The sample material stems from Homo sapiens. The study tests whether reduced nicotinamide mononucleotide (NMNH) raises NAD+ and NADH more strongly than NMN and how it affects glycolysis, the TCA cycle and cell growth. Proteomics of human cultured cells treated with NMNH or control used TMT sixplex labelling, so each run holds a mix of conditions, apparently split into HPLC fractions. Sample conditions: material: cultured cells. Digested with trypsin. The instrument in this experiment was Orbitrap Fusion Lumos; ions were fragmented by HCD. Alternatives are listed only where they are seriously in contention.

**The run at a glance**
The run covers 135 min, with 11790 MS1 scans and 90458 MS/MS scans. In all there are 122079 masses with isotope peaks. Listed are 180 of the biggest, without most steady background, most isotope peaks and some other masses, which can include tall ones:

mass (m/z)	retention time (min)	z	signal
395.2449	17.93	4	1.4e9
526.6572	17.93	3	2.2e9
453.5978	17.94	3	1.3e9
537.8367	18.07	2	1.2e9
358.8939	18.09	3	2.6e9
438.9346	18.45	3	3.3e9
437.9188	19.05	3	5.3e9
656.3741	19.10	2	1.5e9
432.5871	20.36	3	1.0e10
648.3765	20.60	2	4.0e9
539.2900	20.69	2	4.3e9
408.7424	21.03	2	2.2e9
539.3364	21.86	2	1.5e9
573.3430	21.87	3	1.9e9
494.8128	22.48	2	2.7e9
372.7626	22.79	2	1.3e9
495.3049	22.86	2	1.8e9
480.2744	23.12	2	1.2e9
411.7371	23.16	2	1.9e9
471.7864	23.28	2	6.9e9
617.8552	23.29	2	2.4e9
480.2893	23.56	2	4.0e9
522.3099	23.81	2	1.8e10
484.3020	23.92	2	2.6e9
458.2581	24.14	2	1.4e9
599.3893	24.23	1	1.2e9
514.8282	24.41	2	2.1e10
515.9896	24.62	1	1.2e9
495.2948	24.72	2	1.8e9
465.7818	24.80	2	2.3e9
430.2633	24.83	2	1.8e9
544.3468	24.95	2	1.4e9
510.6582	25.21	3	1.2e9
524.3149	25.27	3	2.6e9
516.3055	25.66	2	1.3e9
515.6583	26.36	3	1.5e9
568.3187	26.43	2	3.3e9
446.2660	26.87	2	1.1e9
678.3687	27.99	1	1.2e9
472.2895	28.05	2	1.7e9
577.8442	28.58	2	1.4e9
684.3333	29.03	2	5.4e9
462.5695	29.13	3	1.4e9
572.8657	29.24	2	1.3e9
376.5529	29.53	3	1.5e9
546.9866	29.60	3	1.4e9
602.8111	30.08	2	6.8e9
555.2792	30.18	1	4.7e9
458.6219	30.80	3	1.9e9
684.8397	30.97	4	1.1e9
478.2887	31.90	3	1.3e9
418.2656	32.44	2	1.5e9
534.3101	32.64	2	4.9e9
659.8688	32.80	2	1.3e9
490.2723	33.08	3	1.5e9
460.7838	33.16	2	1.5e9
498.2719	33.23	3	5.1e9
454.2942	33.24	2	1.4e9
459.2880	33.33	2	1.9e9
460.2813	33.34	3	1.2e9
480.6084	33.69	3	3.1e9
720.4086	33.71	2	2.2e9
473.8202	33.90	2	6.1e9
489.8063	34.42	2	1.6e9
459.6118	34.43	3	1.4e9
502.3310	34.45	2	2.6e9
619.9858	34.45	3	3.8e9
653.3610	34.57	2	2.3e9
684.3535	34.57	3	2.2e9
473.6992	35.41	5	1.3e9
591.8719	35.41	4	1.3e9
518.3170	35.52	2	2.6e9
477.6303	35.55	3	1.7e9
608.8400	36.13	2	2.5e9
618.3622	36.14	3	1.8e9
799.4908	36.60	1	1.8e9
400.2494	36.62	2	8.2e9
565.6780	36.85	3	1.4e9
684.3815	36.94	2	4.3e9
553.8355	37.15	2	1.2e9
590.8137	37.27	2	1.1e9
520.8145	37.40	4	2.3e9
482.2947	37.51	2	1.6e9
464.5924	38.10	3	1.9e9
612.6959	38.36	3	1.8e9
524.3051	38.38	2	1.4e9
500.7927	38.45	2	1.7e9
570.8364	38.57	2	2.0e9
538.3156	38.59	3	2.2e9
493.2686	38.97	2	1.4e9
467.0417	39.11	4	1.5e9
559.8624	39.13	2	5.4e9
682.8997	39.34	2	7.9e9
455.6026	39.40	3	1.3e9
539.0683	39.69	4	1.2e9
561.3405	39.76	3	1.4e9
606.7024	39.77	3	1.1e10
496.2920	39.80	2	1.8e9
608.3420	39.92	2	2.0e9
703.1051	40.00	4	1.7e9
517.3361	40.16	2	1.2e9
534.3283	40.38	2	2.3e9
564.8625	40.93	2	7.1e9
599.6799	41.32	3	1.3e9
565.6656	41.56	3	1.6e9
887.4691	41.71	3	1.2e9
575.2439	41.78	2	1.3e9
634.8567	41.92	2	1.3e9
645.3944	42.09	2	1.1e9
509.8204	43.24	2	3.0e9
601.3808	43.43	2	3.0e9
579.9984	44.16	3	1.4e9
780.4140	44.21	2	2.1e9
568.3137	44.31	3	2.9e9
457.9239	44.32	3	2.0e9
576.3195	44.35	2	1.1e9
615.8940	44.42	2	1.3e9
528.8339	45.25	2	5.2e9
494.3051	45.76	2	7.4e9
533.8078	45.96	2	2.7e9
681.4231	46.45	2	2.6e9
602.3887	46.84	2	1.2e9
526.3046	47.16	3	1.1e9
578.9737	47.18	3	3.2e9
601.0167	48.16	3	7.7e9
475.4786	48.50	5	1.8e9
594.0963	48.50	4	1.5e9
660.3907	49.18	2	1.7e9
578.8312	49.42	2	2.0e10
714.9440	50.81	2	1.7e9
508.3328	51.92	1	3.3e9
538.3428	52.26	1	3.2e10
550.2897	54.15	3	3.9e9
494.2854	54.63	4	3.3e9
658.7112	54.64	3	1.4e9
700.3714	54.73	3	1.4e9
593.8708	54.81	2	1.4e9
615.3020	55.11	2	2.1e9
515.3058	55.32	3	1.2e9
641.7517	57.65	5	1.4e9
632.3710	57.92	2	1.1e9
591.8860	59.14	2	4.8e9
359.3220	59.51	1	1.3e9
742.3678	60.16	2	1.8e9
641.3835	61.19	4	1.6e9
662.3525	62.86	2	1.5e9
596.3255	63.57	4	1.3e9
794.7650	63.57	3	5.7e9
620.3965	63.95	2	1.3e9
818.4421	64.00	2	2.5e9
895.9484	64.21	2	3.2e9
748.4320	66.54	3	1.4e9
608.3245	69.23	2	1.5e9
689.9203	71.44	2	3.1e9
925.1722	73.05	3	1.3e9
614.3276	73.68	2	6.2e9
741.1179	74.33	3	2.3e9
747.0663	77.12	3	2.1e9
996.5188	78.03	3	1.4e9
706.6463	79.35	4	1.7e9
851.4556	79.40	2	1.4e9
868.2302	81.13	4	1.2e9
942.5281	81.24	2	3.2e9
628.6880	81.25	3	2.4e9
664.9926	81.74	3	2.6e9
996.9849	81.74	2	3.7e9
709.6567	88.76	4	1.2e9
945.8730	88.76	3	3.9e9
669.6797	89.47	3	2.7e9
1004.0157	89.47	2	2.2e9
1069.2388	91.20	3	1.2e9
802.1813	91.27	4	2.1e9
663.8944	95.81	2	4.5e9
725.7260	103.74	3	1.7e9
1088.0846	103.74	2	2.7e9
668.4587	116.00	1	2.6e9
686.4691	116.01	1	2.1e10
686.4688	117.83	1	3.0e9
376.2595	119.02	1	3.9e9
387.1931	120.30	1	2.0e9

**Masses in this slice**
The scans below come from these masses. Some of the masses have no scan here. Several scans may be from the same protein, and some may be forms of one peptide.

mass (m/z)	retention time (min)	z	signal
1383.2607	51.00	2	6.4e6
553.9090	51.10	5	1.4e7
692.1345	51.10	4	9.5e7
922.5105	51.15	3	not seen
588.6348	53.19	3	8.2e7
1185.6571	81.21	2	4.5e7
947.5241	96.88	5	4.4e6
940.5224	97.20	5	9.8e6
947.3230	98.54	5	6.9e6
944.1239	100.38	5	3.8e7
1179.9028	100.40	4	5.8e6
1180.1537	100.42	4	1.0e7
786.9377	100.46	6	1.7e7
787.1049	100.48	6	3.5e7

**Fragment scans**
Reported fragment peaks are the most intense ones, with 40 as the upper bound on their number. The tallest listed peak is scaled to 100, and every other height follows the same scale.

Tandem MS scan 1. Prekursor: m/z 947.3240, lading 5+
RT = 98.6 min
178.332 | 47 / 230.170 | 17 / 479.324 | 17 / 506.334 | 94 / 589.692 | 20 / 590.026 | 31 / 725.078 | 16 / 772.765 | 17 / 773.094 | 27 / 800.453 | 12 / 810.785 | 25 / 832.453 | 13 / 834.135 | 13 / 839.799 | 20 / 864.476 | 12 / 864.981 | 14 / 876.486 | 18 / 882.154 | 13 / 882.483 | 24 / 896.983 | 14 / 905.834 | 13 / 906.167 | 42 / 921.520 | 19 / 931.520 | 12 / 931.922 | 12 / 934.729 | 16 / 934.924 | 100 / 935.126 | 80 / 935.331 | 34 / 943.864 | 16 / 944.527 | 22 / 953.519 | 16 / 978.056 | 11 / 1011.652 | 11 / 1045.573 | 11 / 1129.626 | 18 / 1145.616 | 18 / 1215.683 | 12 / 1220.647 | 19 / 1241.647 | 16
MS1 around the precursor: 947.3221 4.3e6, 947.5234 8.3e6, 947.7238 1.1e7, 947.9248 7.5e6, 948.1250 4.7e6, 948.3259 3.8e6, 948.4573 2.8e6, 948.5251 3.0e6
Proposed sequence: [TMT6plex]-IVK[TMT6plex]PN[Deamidated]GEK[TMT6plex]PDEFESGISQALLELEM[Oxidation]NSDLK[TMT6plex]AQLR 0.35 or [TMT6plex]-IVK[TMT6plex]PNGEK[TMT6plex]PDEFESGISQALLELEM[Oxidation]N[Deamidated]SDLK[TMT6plex]AQLR 0.05 or anything else 0.60
Too few site-determining ions to place the modification firmly.
Labelled peaks for the first candidate: y6++ = 479.324 | b5 = 1011.652 | b5++ = 506.334 | b10+++ = 589.692 | b15+++ = 772.765 | b18+++ = 882.154 | b19+++ = 905.834 | intact tag = 230.170 | b10+++ iso1 = 590.026 | b15+++ iso1 = 773.094 | b18+++ iso1 = 882.483

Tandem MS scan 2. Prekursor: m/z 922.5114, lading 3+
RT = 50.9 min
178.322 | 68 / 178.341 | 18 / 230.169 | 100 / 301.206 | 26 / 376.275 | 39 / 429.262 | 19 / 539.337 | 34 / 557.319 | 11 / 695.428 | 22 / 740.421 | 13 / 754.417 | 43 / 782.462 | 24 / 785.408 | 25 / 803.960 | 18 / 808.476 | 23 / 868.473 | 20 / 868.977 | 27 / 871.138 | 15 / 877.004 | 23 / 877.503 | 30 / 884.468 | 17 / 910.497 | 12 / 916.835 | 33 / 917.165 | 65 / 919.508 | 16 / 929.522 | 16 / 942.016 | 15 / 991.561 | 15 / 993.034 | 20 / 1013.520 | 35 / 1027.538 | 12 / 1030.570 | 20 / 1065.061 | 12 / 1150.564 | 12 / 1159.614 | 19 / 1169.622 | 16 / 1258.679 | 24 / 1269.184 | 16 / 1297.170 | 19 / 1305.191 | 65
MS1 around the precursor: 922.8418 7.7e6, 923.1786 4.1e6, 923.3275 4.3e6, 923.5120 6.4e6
Proposed sequence: [TMT6plex]-AQQNNVEHK[TMT6plex]VETFSGVYK[TMT6plex] 0.99
Labelled peaks: y1 = 376.275 | y2 = 539.337 | y4 = 695.428 | y5 = 782.462 | y6 = 929.522 | y7 = 1030.570 | y8 = 1159.614 | y9 = 1258.679 | y10++ = 808.476 | y11++ = 877.004 | b1 = 301.206 | b2 = 429.262 | b3 = 557.319 | b5 = 785.408 | b6 = 884.468 | b7 = 1013.520 | b8 = 1150.564 | b9++ = 754.417 | b10++ = 803.960 | b11++ = 868.473 | b12-NH3++ = 910.497 | b14-NH3++ = 1027.538 | prec-NH3+++ = 916.835 | intact tag = 230.169 | b11++ iso1 = 868.977 | y11++ iso1 = 877.503 | prec-NH3+++ iso1 = 917.165

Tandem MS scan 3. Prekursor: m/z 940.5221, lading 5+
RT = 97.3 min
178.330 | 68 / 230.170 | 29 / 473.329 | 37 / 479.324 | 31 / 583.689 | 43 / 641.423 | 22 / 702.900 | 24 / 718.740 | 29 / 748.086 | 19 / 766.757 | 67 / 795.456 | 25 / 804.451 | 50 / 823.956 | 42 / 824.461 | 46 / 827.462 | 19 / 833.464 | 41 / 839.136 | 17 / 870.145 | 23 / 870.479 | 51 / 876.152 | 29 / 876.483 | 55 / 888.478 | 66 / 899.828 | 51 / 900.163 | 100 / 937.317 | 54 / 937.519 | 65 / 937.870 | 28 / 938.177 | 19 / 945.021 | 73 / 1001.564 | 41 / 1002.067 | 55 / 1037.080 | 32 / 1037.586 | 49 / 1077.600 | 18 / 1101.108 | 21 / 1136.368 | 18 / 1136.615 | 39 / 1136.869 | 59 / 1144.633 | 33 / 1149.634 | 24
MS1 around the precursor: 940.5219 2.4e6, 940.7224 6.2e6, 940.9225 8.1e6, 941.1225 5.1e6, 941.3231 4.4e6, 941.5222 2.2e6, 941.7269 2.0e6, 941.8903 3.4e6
Proposed sequence: [TMT6plex]-IVK[TMT6plex]PN[Ammonia-loss]GEK[TMT6plex]PDEFESGISQALLELEMNSDLK[TMT6plex]AQLR 0.30 or anything else 0.70
Labelled peaks: y6++ = 479.324 | y10++ = 702.900 | y12++ = 823.956 | y13++ = 888.478 | y14++ = 945.021 | y15++ = 1001.564 | y16++ = 1037.080 | y17++ = 1101.108 | y18++ = 1144.633 | b10+++ = 583.689 | b13++ = 1077.600 | b13+++ = 718.740 | b15++ = 1149.634 | b15+++ = 766.757 | b16+++ = 804.451 | b17+++ = 833.464 | b18+++ = 876.152 | b19+++ = 899.828 | b20+++ = 937.519 | intact tag = 230.170 | y12++ iso1 = 824.461 | b18+++ iso1 = 876.483 | b19+++ iso1 = 900.163 | y15++ iso1 = 1002.067 | y16++ iso1 = 1037.586

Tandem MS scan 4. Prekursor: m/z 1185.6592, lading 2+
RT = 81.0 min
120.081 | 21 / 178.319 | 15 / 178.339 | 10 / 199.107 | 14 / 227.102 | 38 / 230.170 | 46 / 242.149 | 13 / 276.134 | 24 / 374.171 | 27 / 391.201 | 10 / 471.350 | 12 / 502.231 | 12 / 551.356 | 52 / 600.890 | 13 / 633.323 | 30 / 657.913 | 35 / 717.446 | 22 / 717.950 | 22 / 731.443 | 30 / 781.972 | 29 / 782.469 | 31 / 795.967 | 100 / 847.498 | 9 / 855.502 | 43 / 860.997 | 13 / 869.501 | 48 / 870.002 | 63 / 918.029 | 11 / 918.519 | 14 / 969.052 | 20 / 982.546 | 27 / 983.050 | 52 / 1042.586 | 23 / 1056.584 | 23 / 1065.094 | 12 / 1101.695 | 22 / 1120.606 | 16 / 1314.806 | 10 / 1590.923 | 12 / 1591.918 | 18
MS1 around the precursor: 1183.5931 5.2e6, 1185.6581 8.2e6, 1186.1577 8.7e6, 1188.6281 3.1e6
Proposed sequence: [TMT6plex]-KLTGK[TMT6plex]DVNFEFPEFQL 0.95
Labelled peaks: y5 = 633.323 | b2 = 471.350 | b6 = 1101.695 | b8 = 1314.806 | b8++ = 657.913 | b9++ = 731.443 | b10 = 1590.923 | b10++ = 795.967 | b11++ = 869.501 | b12++ = 918.029 | b13++ = 982.546 | y2-H2O = 242.149 | b11-NH3++ = 860.997 | int(EFP) = 374.171 | int(PEFQ) = 502.231 | F immonium = 120.081 | intact tag = 230.170 | b11++ iso1 = 870.002 | b13++ iso1 = 983.050 | b10 iso1 = 1591.918

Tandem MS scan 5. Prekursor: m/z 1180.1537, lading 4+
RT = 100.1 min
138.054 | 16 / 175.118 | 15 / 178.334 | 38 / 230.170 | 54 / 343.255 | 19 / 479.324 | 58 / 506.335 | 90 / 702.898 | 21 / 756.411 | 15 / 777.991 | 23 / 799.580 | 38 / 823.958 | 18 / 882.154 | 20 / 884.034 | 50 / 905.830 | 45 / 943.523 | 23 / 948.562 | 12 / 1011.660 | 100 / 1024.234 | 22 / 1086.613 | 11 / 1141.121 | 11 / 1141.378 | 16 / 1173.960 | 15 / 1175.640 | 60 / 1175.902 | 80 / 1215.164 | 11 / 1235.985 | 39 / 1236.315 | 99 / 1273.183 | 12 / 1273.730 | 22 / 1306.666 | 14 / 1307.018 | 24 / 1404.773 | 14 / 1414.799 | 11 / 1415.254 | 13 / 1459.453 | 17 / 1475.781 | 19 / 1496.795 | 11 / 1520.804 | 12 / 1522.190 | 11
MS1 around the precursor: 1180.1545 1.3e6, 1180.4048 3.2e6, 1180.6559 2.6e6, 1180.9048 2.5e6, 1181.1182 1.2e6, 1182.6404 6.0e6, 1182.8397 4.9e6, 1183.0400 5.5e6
Proposed sequence: [TMT6plex]-IVK[TMT6plex]PN[Deamidated]GEK[TMT6plex]PDEFESGISQALLELEMNSDLK[TMT6plex]AQLR selected as M+1 0.90
Labelled peaks: y1 = 175.118 | y6++ = 479.324 | y9 = 1273.730 | y10 = 1404.773 | y10++ = 702.898 | y12++ = 823.958 | y21++ = 1273.183 | y24++ = 1475.781 | y27+++ = 1173.960 | y29+++ = 1235.985 | y31+++ = 1306.666 | b1 = 343.255 | b3 = 799.580 | b5 = 1011.660 | b5++ = 506.335 | b8++ = 777.991 | b10++ = 884.034 | b11++ = 948.562 | b13++ = 1086.613 | b16++ = 1215.164 | b18+++ = 882.154 | b19+++ = 905.830 | b20++ = 1414.799 | b20+++ = 943.523 | b22+++ = 1024.234 | prec-NH3++++ = 1175.640 | int(PN[Deamidated]GEK[TMT6plex]) = 756.411 | intact tag = 230.170 | y29+++ iso1 = 1236.315

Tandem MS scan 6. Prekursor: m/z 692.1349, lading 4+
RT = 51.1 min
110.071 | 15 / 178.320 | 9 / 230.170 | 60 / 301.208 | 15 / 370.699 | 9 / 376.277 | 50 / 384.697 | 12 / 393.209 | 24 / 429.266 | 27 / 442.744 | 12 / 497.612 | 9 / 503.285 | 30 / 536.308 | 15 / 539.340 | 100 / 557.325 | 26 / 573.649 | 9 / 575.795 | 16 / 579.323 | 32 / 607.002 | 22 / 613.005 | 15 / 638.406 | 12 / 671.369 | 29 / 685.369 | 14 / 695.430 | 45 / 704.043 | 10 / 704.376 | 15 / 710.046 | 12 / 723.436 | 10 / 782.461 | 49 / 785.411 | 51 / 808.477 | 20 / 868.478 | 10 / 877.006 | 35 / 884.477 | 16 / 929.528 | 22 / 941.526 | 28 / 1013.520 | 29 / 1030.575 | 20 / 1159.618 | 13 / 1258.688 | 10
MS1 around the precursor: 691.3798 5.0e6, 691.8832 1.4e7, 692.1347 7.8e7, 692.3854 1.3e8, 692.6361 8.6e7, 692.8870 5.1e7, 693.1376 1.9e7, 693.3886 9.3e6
Same neutral mass as scan 2, at another charge and at about the same time. Shared peaks include scan 2's y4, y5, y6, y7, y8, y9, y10++ and y11++.
Proposed sequence: [TMT6plex]-AQQNNVEHK[TMT6plex]VETFSGVYK[TMT6plex] 0.99
Labelled peaks: y1 = 376.277 | y2 = 539.340 | y3 = 638.406 | y4 = 695.430 | y5 = 782.461 | y6 = 929.528 | y7 = 1030.575 | y8 = 1159.618 | y9 = 1258.688 | y10++ = 808.477 | y11++ = 877.006 | y12++ = 941.526 | b1 = 301.208 | b2 = 429.266 | b3 = 557.325 | b4 = 671.369 | b5 = 785.411 | b6 = 884.477 | b7 = 1013.520 | b8++ = 575.795 | b9+++ = 503.285 | b10+++ = 536.308 | b11++ = 868.478 | b11+++ = 579.323 | b12+++ = 613.005 | b15+++ = 710.046 | int(VEHK[TMT6plex]) = 723.436 | H immonium = 110.071 | intact tag = 230.170

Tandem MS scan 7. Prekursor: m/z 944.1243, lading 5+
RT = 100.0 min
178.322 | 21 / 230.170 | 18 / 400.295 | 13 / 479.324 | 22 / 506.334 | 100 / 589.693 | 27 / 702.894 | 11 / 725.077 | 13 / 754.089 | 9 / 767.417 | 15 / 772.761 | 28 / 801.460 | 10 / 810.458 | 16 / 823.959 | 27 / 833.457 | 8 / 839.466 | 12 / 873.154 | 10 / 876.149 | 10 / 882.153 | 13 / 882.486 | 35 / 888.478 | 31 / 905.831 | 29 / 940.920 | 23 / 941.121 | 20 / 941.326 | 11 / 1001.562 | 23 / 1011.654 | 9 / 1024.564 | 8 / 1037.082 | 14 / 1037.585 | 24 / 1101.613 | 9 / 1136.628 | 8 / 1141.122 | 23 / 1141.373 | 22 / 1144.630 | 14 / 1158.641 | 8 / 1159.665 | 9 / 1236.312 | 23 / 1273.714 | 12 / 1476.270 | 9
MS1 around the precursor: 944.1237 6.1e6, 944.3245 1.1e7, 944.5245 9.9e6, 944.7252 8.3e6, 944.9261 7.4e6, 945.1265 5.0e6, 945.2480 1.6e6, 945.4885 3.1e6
Proposed sequence: [TMT6plex]-IVK[TMT6plex]PN[Deamidated]GEK[TMT6plex]PDEFESGISQALLELEMNSDLK[TMT6plex]AQLR 0.90
Labelled peaks: y6++ = 479.324 | y10++ = 702.894 | y11++ = 767.417 | y12++ = 823.959 | y13++ = 888.478 | y15++ = 1001.562 | y16++ = 1037.082 | y18++ = 1144.630 | b3++ = 400.295 | b5 = 1011.654 | b5++ = 506.334 | b10+++ = 589.693 | b15++ = 1158.641 | b15+++ = 772.761 | b16+++ = 810.458 | b17+++ = 839.466 | b18+++ = 882.153 | b19+++ = 905.831 | intact tag = 230.170 | b18+++ iso1 = 882.486 | y16++ iso1 = 1037.585

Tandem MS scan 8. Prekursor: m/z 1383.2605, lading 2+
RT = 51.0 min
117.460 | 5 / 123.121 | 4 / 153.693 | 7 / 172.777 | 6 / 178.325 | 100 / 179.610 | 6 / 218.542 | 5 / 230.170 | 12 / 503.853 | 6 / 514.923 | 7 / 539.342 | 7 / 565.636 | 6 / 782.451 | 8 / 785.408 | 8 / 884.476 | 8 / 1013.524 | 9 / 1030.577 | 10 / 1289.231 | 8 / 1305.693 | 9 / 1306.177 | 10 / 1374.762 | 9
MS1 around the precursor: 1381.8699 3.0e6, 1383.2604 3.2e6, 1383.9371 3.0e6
The same neutral mass as scan 6, at another charge and at about the same time. The peaks in common include scan 6's b5, b6, b7, y2, y5 and y7.
Proposed sequence: [TMT6plex]-AQQNNVEHK[TMT6plex]VETFSGVYK[TMT6plex] 0.90
Labelled peaks: y2 = 539.342 | y5 = 782.451 | y7 = 1030.577 | b5 = 785.408 | b6 = 884.476 | b7 = 1013.524 | prec-NH3++ = 1374.762 | intact tag = 230.170

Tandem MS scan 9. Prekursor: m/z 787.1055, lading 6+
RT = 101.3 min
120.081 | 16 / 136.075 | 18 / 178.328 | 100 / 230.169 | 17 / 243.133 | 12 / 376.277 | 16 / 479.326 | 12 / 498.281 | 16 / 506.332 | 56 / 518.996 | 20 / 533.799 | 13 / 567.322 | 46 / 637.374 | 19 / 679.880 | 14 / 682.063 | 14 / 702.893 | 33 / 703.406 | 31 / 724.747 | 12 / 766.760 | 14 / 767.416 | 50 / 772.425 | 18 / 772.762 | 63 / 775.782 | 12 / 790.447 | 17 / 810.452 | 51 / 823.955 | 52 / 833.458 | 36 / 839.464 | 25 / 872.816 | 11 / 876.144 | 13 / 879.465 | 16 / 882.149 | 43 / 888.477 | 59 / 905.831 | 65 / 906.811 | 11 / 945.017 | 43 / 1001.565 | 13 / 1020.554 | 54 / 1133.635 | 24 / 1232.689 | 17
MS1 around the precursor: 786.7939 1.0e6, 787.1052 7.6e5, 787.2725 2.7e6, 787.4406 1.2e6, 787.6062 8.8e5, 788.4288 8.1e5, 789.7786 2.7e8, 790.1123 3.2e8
Proposed sequence: [TMT6plex]-IVK[TMT6plex]PN[Deamidated]GEK[TMT6plex]PDEFESGISQALLELEMNSDLK[TMT6plex]AQLR selected as M+1 0.90
Labelled peaks: y6++ = 479.326 | y9++ = 637.374 | y10++ = 702.893 | y11++ = 767.416 | y12++ = 823.955 | y13++ = 888.477 | y14++ = 945.017 | y15++ = 1001.565 | b5++ = 506.332 | b8+++ = 518.996 | b13+++ = 724.747 | b15+++ = 772.762 | b16+++ = 810.452 | b17+++ = 839.464 | b18+++ = 882.149 | b19+++ = 905.831 | y13-H2O++ = 879.465 | int(LE) = 243.133 | F immonium = 120.081 | intact tag = 230.169

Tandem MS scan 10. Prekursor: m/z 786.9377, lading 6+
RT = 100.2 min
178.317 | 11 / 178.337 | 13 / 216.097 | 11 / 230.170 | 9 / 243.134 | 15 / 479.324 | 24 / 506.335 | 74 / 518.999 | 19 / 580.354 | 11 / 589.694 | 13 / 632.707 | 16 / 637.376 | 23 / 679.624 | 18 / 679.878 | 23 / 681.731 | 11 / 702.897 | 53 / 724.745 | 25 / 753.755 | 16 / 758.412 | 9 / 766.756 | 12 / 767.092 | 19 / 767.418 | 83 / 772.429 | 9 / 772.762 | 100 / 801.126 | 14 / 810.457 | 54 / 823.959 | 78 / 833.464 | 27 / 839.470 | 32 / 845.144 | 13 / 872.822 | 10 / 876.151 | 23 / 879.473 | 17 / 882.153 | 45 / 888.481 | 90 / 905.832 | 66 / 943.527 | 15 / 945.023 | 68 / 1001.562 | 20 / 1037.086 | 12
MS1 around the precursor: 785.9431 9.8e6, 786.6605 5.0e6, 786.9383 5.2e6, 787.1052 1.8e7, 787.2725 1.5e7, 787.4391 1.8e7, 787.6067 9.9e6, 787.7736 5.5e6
The same neutral mass as scan 7, in a different charge state and at about the same time. Shared peaks include that scan's b19+++, y6++, y10++, y11++, y12++, y13++, y15++ and y16++.
Proposed sequence: [TMT6plex]-IVK[TMT6plex]PN[Deamidated]GEK[TMT6plex]PDEFESGISQALLELEMNSDLK[TMT6plex]AQLR 0.95
Labelled peaks: y6++ = 479.324 | y8++ = 580.354 | y9++ = 637.376 | y10++ = 702.897 | y11++ = 767.418 | y12++ = 823.959 | y13++ = 888.481 | y14++ = 945.023 | y15++ = 1001.562 | y16++ = 1037.086 | b5++ = 506.335 | b8+++ = 518.999 | b10+++ = 589.694 | b11+++ = 632.707 | b12+++ = 681.731 | b13+++ = 724.745 | b14+++ = 753.755 | b15+++ = 772.762 | b16+++ = 810.457 | b17+++ = 839.470 | b18+++ = 882.153 | b19+++ = 905.832 | b20+++ = 943.527 | y11-H2O++ = 758.412 | y13-H2O++ = 879.473 | int(SQ) = 216.097 | int(LE) = 243.134 | intact tag = 230.170

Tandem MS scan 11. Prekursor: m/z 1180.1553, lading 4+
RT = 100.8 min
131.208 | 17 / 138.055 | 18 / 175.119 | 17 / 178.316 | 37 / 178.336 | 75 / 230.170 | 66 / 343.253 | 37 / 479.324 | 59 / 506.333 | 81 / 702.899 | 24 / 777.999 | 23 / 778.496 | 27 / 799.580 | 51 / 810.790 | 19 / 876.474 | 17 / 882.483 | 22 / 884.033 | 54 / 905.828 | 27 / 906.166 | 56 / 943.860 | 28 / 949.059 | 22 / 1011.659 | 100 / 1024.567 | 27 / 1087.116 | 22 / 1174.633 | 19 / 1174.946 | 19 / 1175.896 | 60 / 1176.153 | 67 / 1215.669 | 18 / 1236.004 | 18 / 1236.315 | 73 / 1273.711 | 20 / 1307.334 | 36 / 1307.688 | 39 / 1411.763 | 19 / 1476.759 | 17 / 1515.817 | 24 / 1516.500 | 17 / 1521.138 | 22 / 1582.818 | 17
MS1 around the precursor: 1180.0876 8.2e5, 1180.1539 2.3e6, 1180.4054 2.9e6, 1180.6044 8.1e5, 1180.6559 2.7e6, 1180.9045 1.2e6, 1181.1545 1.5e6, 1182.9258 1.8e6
Proposed sequence: [TMT6plex]-IVK[TMT6plex]PN[Deamidated]GEK[TMT6plex]PDEFESGISQALLELEMNSDLK[TMT6plex]AQLR selected as M+1 0.90
Labelled peaks: y1 = 175.119 | y6++ = 479.324 | y10++ = 702.899 | y29+++ = 1236.004 | b1 = 343.253 | b3 = 799.580 | b5 = 1011.659 | b5++ = 506.333 | b8++ = 777.999 | b10++ = 884.033 | b19+++ = 905.828 | b27+++ = 1215.669 | y11-H2O = 1515.817 | intact tag = 230.170 | b8++ iso1 = 778.496 | b19+++ iso1 = 906.166

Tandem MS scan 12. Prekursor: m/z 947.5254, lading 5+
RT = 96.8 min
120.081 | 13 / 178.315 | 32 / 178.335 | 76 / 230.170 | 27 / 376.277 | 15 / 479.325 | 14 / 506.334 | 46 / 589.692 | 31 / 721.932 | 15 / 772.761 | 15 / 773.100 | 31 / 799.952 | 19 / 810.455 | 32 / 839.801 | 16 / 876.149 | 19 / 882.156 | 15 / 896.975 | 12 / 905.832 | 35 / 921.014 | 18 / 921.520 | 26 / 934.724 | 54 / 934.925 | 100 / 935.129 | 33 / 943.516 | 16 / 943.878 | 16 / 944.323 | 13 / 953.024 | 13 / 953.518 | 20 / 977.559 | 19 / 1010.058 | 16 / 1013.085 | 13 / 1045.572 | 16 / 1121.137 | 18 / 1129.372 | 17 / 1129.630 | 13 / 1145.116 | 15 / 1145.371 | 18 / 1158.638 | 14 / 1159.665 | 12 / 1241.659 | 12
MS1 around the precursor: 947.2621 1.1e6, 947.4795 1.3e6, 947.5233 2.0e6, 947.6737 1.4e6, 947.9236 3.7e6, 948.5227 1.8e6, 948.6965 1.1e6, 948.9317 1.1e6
Proposed sequence: [TMT6plex]-IVK[TMT6plex]PN[Deamidated]GEK[TMT6plex]PDEFESGISQALLELEM[Oxidation]NSDLK[TMT6plex]AQLR selected as M+1 0.55 or anything else 0.45
Labelled peaks: y6++ = 479.325 | y14++ = 953.024 | b5++ = 506.334 | b10+++ = 589.692 | b15++ = 1158.638 | b15+++ = 772.761 | b16+++ = 810.455 | b18+++ = 882.156 | b19+++ = 905.832 | y14-CH4SO++ = 921.014 | b12-H2O++ = 1013.085 | F immonium = 120.081 | intact tag = 230.170 | b15+++ iso1 = 773.100 | y14-CH4SO++ iso1 = 921.520 | y14++ iso1 = 953.518

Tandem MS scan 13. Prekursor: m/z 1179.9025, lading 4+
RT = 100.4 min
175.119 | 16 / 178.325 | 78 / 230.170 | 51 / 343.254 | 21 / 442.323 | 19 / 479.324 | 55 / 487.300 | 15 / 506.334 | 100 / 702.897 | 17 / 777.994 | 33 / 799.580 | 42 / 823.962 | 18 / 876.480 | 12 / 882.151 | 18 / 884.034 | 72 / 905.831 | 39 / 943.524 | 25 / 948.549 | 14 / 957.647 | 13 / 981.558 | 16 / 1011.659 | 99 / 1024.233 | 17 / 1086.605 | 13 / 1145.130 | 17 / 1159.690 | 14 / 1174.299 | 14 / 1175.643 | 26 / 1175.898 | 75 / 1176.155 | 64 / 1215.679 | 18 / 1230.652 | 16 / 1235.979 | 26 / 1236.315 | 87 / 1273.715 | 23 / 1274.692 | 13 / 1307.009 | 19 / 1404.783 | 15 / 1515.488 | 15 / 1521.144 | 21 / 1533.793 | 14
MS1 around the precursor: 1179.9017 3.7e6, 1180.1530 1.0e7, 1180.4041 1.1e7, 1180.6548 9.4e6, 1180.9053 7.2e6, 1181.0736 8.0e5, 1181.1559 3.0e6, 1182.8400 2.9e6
Same neutral mass as scan 10, in a different charge state and at about the same time. The peaks in common include scan 10's b5++, b18+++, b19+++, b20+++, y6++, y10++ and y12++.
Proposed sequence: [TMT6plex]-IVK[TMT6plex]PN[Deamidated]GEK[TMT6plex]PDEFESGISQALLELEMNSDLK[TMT6plex]AQLR 0.98
Labelled peaks: y1 = 175.119 | y4 = 487.300 | y6 = 957.647 | y6++ = 479.324 | y8 = 1159.690 | y10 = 1404.783 | y10++ = 702.897 | y12++ = 823.962 | y29+++ = 1235.979 | b1 = 343.254 | b2 = 442.323 | b3 = 799.580 | b5 = 1011.659 | b5++ = 506.334 | b8++ = 777.994 | b10++ = 884.034 | b11++ = 948.549 | b13++ = 1086.605 | b18+++ = 882.151 | b19+++ = 905.831 | b20+++ = 943.524 | b22+++ = 1024.233 | prec-NH3++++ = 1175.643 | intact tag = 230.170 | prec-NH3++++ iso1 = 1175.898 | prec-NH3++++ iso2 = 1176.155 | y29+++ iso1 = 1236.315

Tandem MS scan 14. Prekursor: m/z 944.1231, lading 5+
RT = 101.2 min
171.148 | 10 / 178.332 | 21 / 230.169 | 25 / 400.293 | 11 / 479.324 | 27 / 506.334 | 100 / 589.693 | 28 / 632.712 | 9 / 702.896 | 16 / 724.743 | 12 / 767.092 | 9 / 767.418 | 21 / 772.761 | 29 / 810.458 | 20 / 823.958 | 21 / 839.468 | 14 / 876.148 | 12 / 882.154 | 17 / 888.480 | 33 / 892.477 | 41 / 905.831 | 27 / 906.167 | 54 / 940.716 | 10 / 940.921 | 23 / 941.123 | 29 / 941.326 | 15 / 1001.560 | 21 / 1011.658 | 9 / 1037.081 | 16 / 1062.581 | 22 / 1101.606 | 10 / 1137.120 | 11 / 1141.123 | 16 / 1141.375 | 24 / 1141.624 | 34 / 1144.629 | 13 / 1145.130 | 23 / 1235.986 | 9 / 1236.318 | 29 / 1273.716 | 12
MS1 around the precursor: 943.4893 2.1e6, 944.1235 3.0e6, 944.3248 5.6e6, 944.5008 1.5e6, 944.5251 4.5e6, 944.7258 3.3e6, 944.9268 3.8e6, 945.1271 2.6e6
Same neutral mass as scan 13, in a different charge state. Recurring here: scan 13's b5, b5++, b18+++, b19+++, y6++, y10++, y12++ and y29+++.
Proposed sequence: [TMT6plex]-IVK[TMT6plex]PN[Deamidated]GEK[TMT6plex]PDEFESGISQALLELEMNSDLK[TMT6plex]AQLR 0.90
Labelled peaks: y6++ = 479.324 | y10++ = 702.896 | y11++ = 767.418 | y12++ = 823.958 | y13++ = 888.480 | y15++ = 1001.560 | y16++ = 1037.081 | y18++ = 1144.629 | y29+++ = 1235.986 | b3++ = 400.293 | b5 = 1011.658 | b5++ = 506.334 | b10+++ = 589.693 | b11+++ = 632.712 | b13+++ = 724.743 | b15+++ = 772.761 | b16+++ = 810.458 | b17+++ = 839.468 | b18+++ = 882.154 | b19+++ = 905.831 | prec-NH3^5 = 940.716 | intact tag = 230.169 | b19+++ iso1 = 906.167 | prec-NH3^5 iso1 = 940.921 | prec-NH3^5 iso2 = 941.123 | prec-NH3^5 iso3 = 941.326 | y18++ iso1 = 1145.130 | y29+++ iso1 = 1236.318

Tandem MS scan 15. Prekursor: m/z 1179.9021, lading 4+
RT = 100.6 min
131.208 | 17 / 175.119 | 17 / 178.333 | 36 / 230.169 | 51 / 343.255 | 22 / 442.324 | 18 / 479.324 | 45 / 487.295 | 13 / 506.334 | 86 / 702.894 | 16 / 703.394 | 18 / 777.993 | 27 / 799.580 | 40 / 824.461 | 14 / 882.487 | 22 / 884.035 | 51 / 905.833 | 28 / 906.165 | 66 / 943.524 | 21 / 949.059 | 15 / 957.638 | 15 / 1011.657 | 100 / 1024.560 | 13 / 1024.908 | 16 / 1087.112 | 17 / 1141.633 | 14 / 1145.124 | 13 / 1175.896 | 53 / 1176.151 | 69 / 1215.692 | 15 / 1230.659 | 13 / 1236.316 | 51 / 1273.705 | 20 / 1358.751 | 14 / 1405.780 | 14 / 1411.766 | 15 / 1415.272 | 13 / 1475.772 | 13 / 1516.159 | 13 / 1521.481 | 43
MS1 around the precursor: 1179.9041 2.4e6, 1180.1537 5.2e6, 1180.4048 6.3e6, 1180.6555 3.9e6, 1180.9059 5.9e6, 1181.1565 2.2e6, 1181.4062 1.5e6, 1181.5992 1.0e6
Same neutral mass as scan 14, in a different charge state. Shared peaks include that scan's b5, b5++, b19+++, y6++ and y10++.
Proposed sequence: [TMT6plex]-IVK[TMT6plex]PN[Deamidated]GEK[TMT6plex]PDEFESGISQALLELEMNSDLK[TMT6plex]AQLR 0.90
Labelled peaks: y1 = 175.119 | y4 = 487.295 | y6 = 957.638 | y6++ = 479.324 | y10++ = 702.894 | y24++ = 1475.772 | b1 = 343.255 | b2 = 442.324 | b3 = 799.580 | b5 = 1011.657 | b5++ = 506.334 | b8++ = 777.993 | b10++ = 884.035 | b19+++ = 905.833 | b20+++ = 943.524 | b20-H2O++ = 1405.780 | intact tag = 230.169 | y10++ iso1 = 703.394 | b19+++ iso1 = 906.165

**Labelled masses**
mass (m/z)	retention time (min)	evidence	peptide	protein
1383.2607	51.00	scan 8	[TMT6plex]-AQQNNVEHK[TMT6plex]VETFSGVYK[TMT6plex]	RPS7
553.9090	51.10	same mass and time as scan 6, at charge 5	[TMT6plex]-AQQNNVEHK[TMT6plex]VETFSGVYK[TMT6plex]	RPS7
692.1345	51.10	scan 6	[TMT6plex]-AQQNNVEHK[TMT6plex]VETFSGVYK[TMT6plex]	RPS7
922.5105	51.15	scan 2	[TMT6plex]-AQQNNVEHK[TMT6plex]VETFSGVYK[TMT6plex]	RPS7
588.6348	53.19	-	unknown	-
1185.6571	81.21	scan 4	[TMT6plex]-KLTGK[TMT6plex]DVNFEFPEFQL	RPS7
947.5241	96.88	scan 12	[TMT6plex]-IVK[TMT6plex]PN[Deamidated]GEK[TMT6plex]PDEFESGISQALLELEM[Oxidation]NSDLK[TMT6plex]AQLR selected as M+1 (uncertain)	RPS7, if the peptide is right
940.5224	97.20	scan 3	[TMT6plex]-IVK[TMT6plex]PN[Ammonia-loss]GEK[TMT6plex]PDEFESGISQALLELEMNSDLK[TMT6plex]AQLR (only a guess)	RPS7, if the peptide is right
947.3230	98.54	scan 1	[TMT6plex]-IVK[TMT6plex]PN[Deamidated]GEK[TMT6plex]PDEFESGISQALLELEM[Oxidation]NSDLK[TMT6plex]AQLR (only a guess)	RPS7, if the peptide is right
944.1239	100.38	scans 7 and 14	[TMT6plex]-IVK[TMT6plex]PN[Deamidated]GEK[TMT6plex]PDEFESGISQALLELEMNSDLK[TMT6plex]AQLR	RPS7
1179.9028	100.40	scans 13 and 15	[TMT6plex]-IVK[TMT6plex]PN[Deamidated]GEK[TMT6plex]PDEFESGISQALLELEMNSDLK[TMT6plex]AQLR	RPS7
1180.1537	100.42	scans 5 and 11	[TMT6plex]-IVK[TMT6plex]PN[Deamidated]GEK[TMT6plex]PDEFESGISQALLELEMNSDLK[TMT6plex]AQLR selected as M+1	RPS7
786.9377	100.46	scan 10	[TMT6plex]-IVK[TMT6plex]PN[Deamidated]GEK[TMT6plex]PDEFESGISQALLELEMNSDLK[TMT6plex]AQLR	RPS7
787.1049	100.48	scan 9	[TMT6plex]-IVK[TMT6plex]PN[Deamidated]GEK[TMT6plex]PDEFESGISQALLELEMNSDLK[TMT6plex]AQLR selected as M+1	RPS7

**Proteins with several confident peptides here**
- Scans 2, 4, 5, 6, 7, 8, 9, 10, 11, 13, 14 and 15: 3 peptides of Small ribosomal subunit protein eS7 (RPS7, P62081). These scans cover residues 8-41 and 161-194 of its 194 residues. Scans 1, 3 and 12 may belong here too.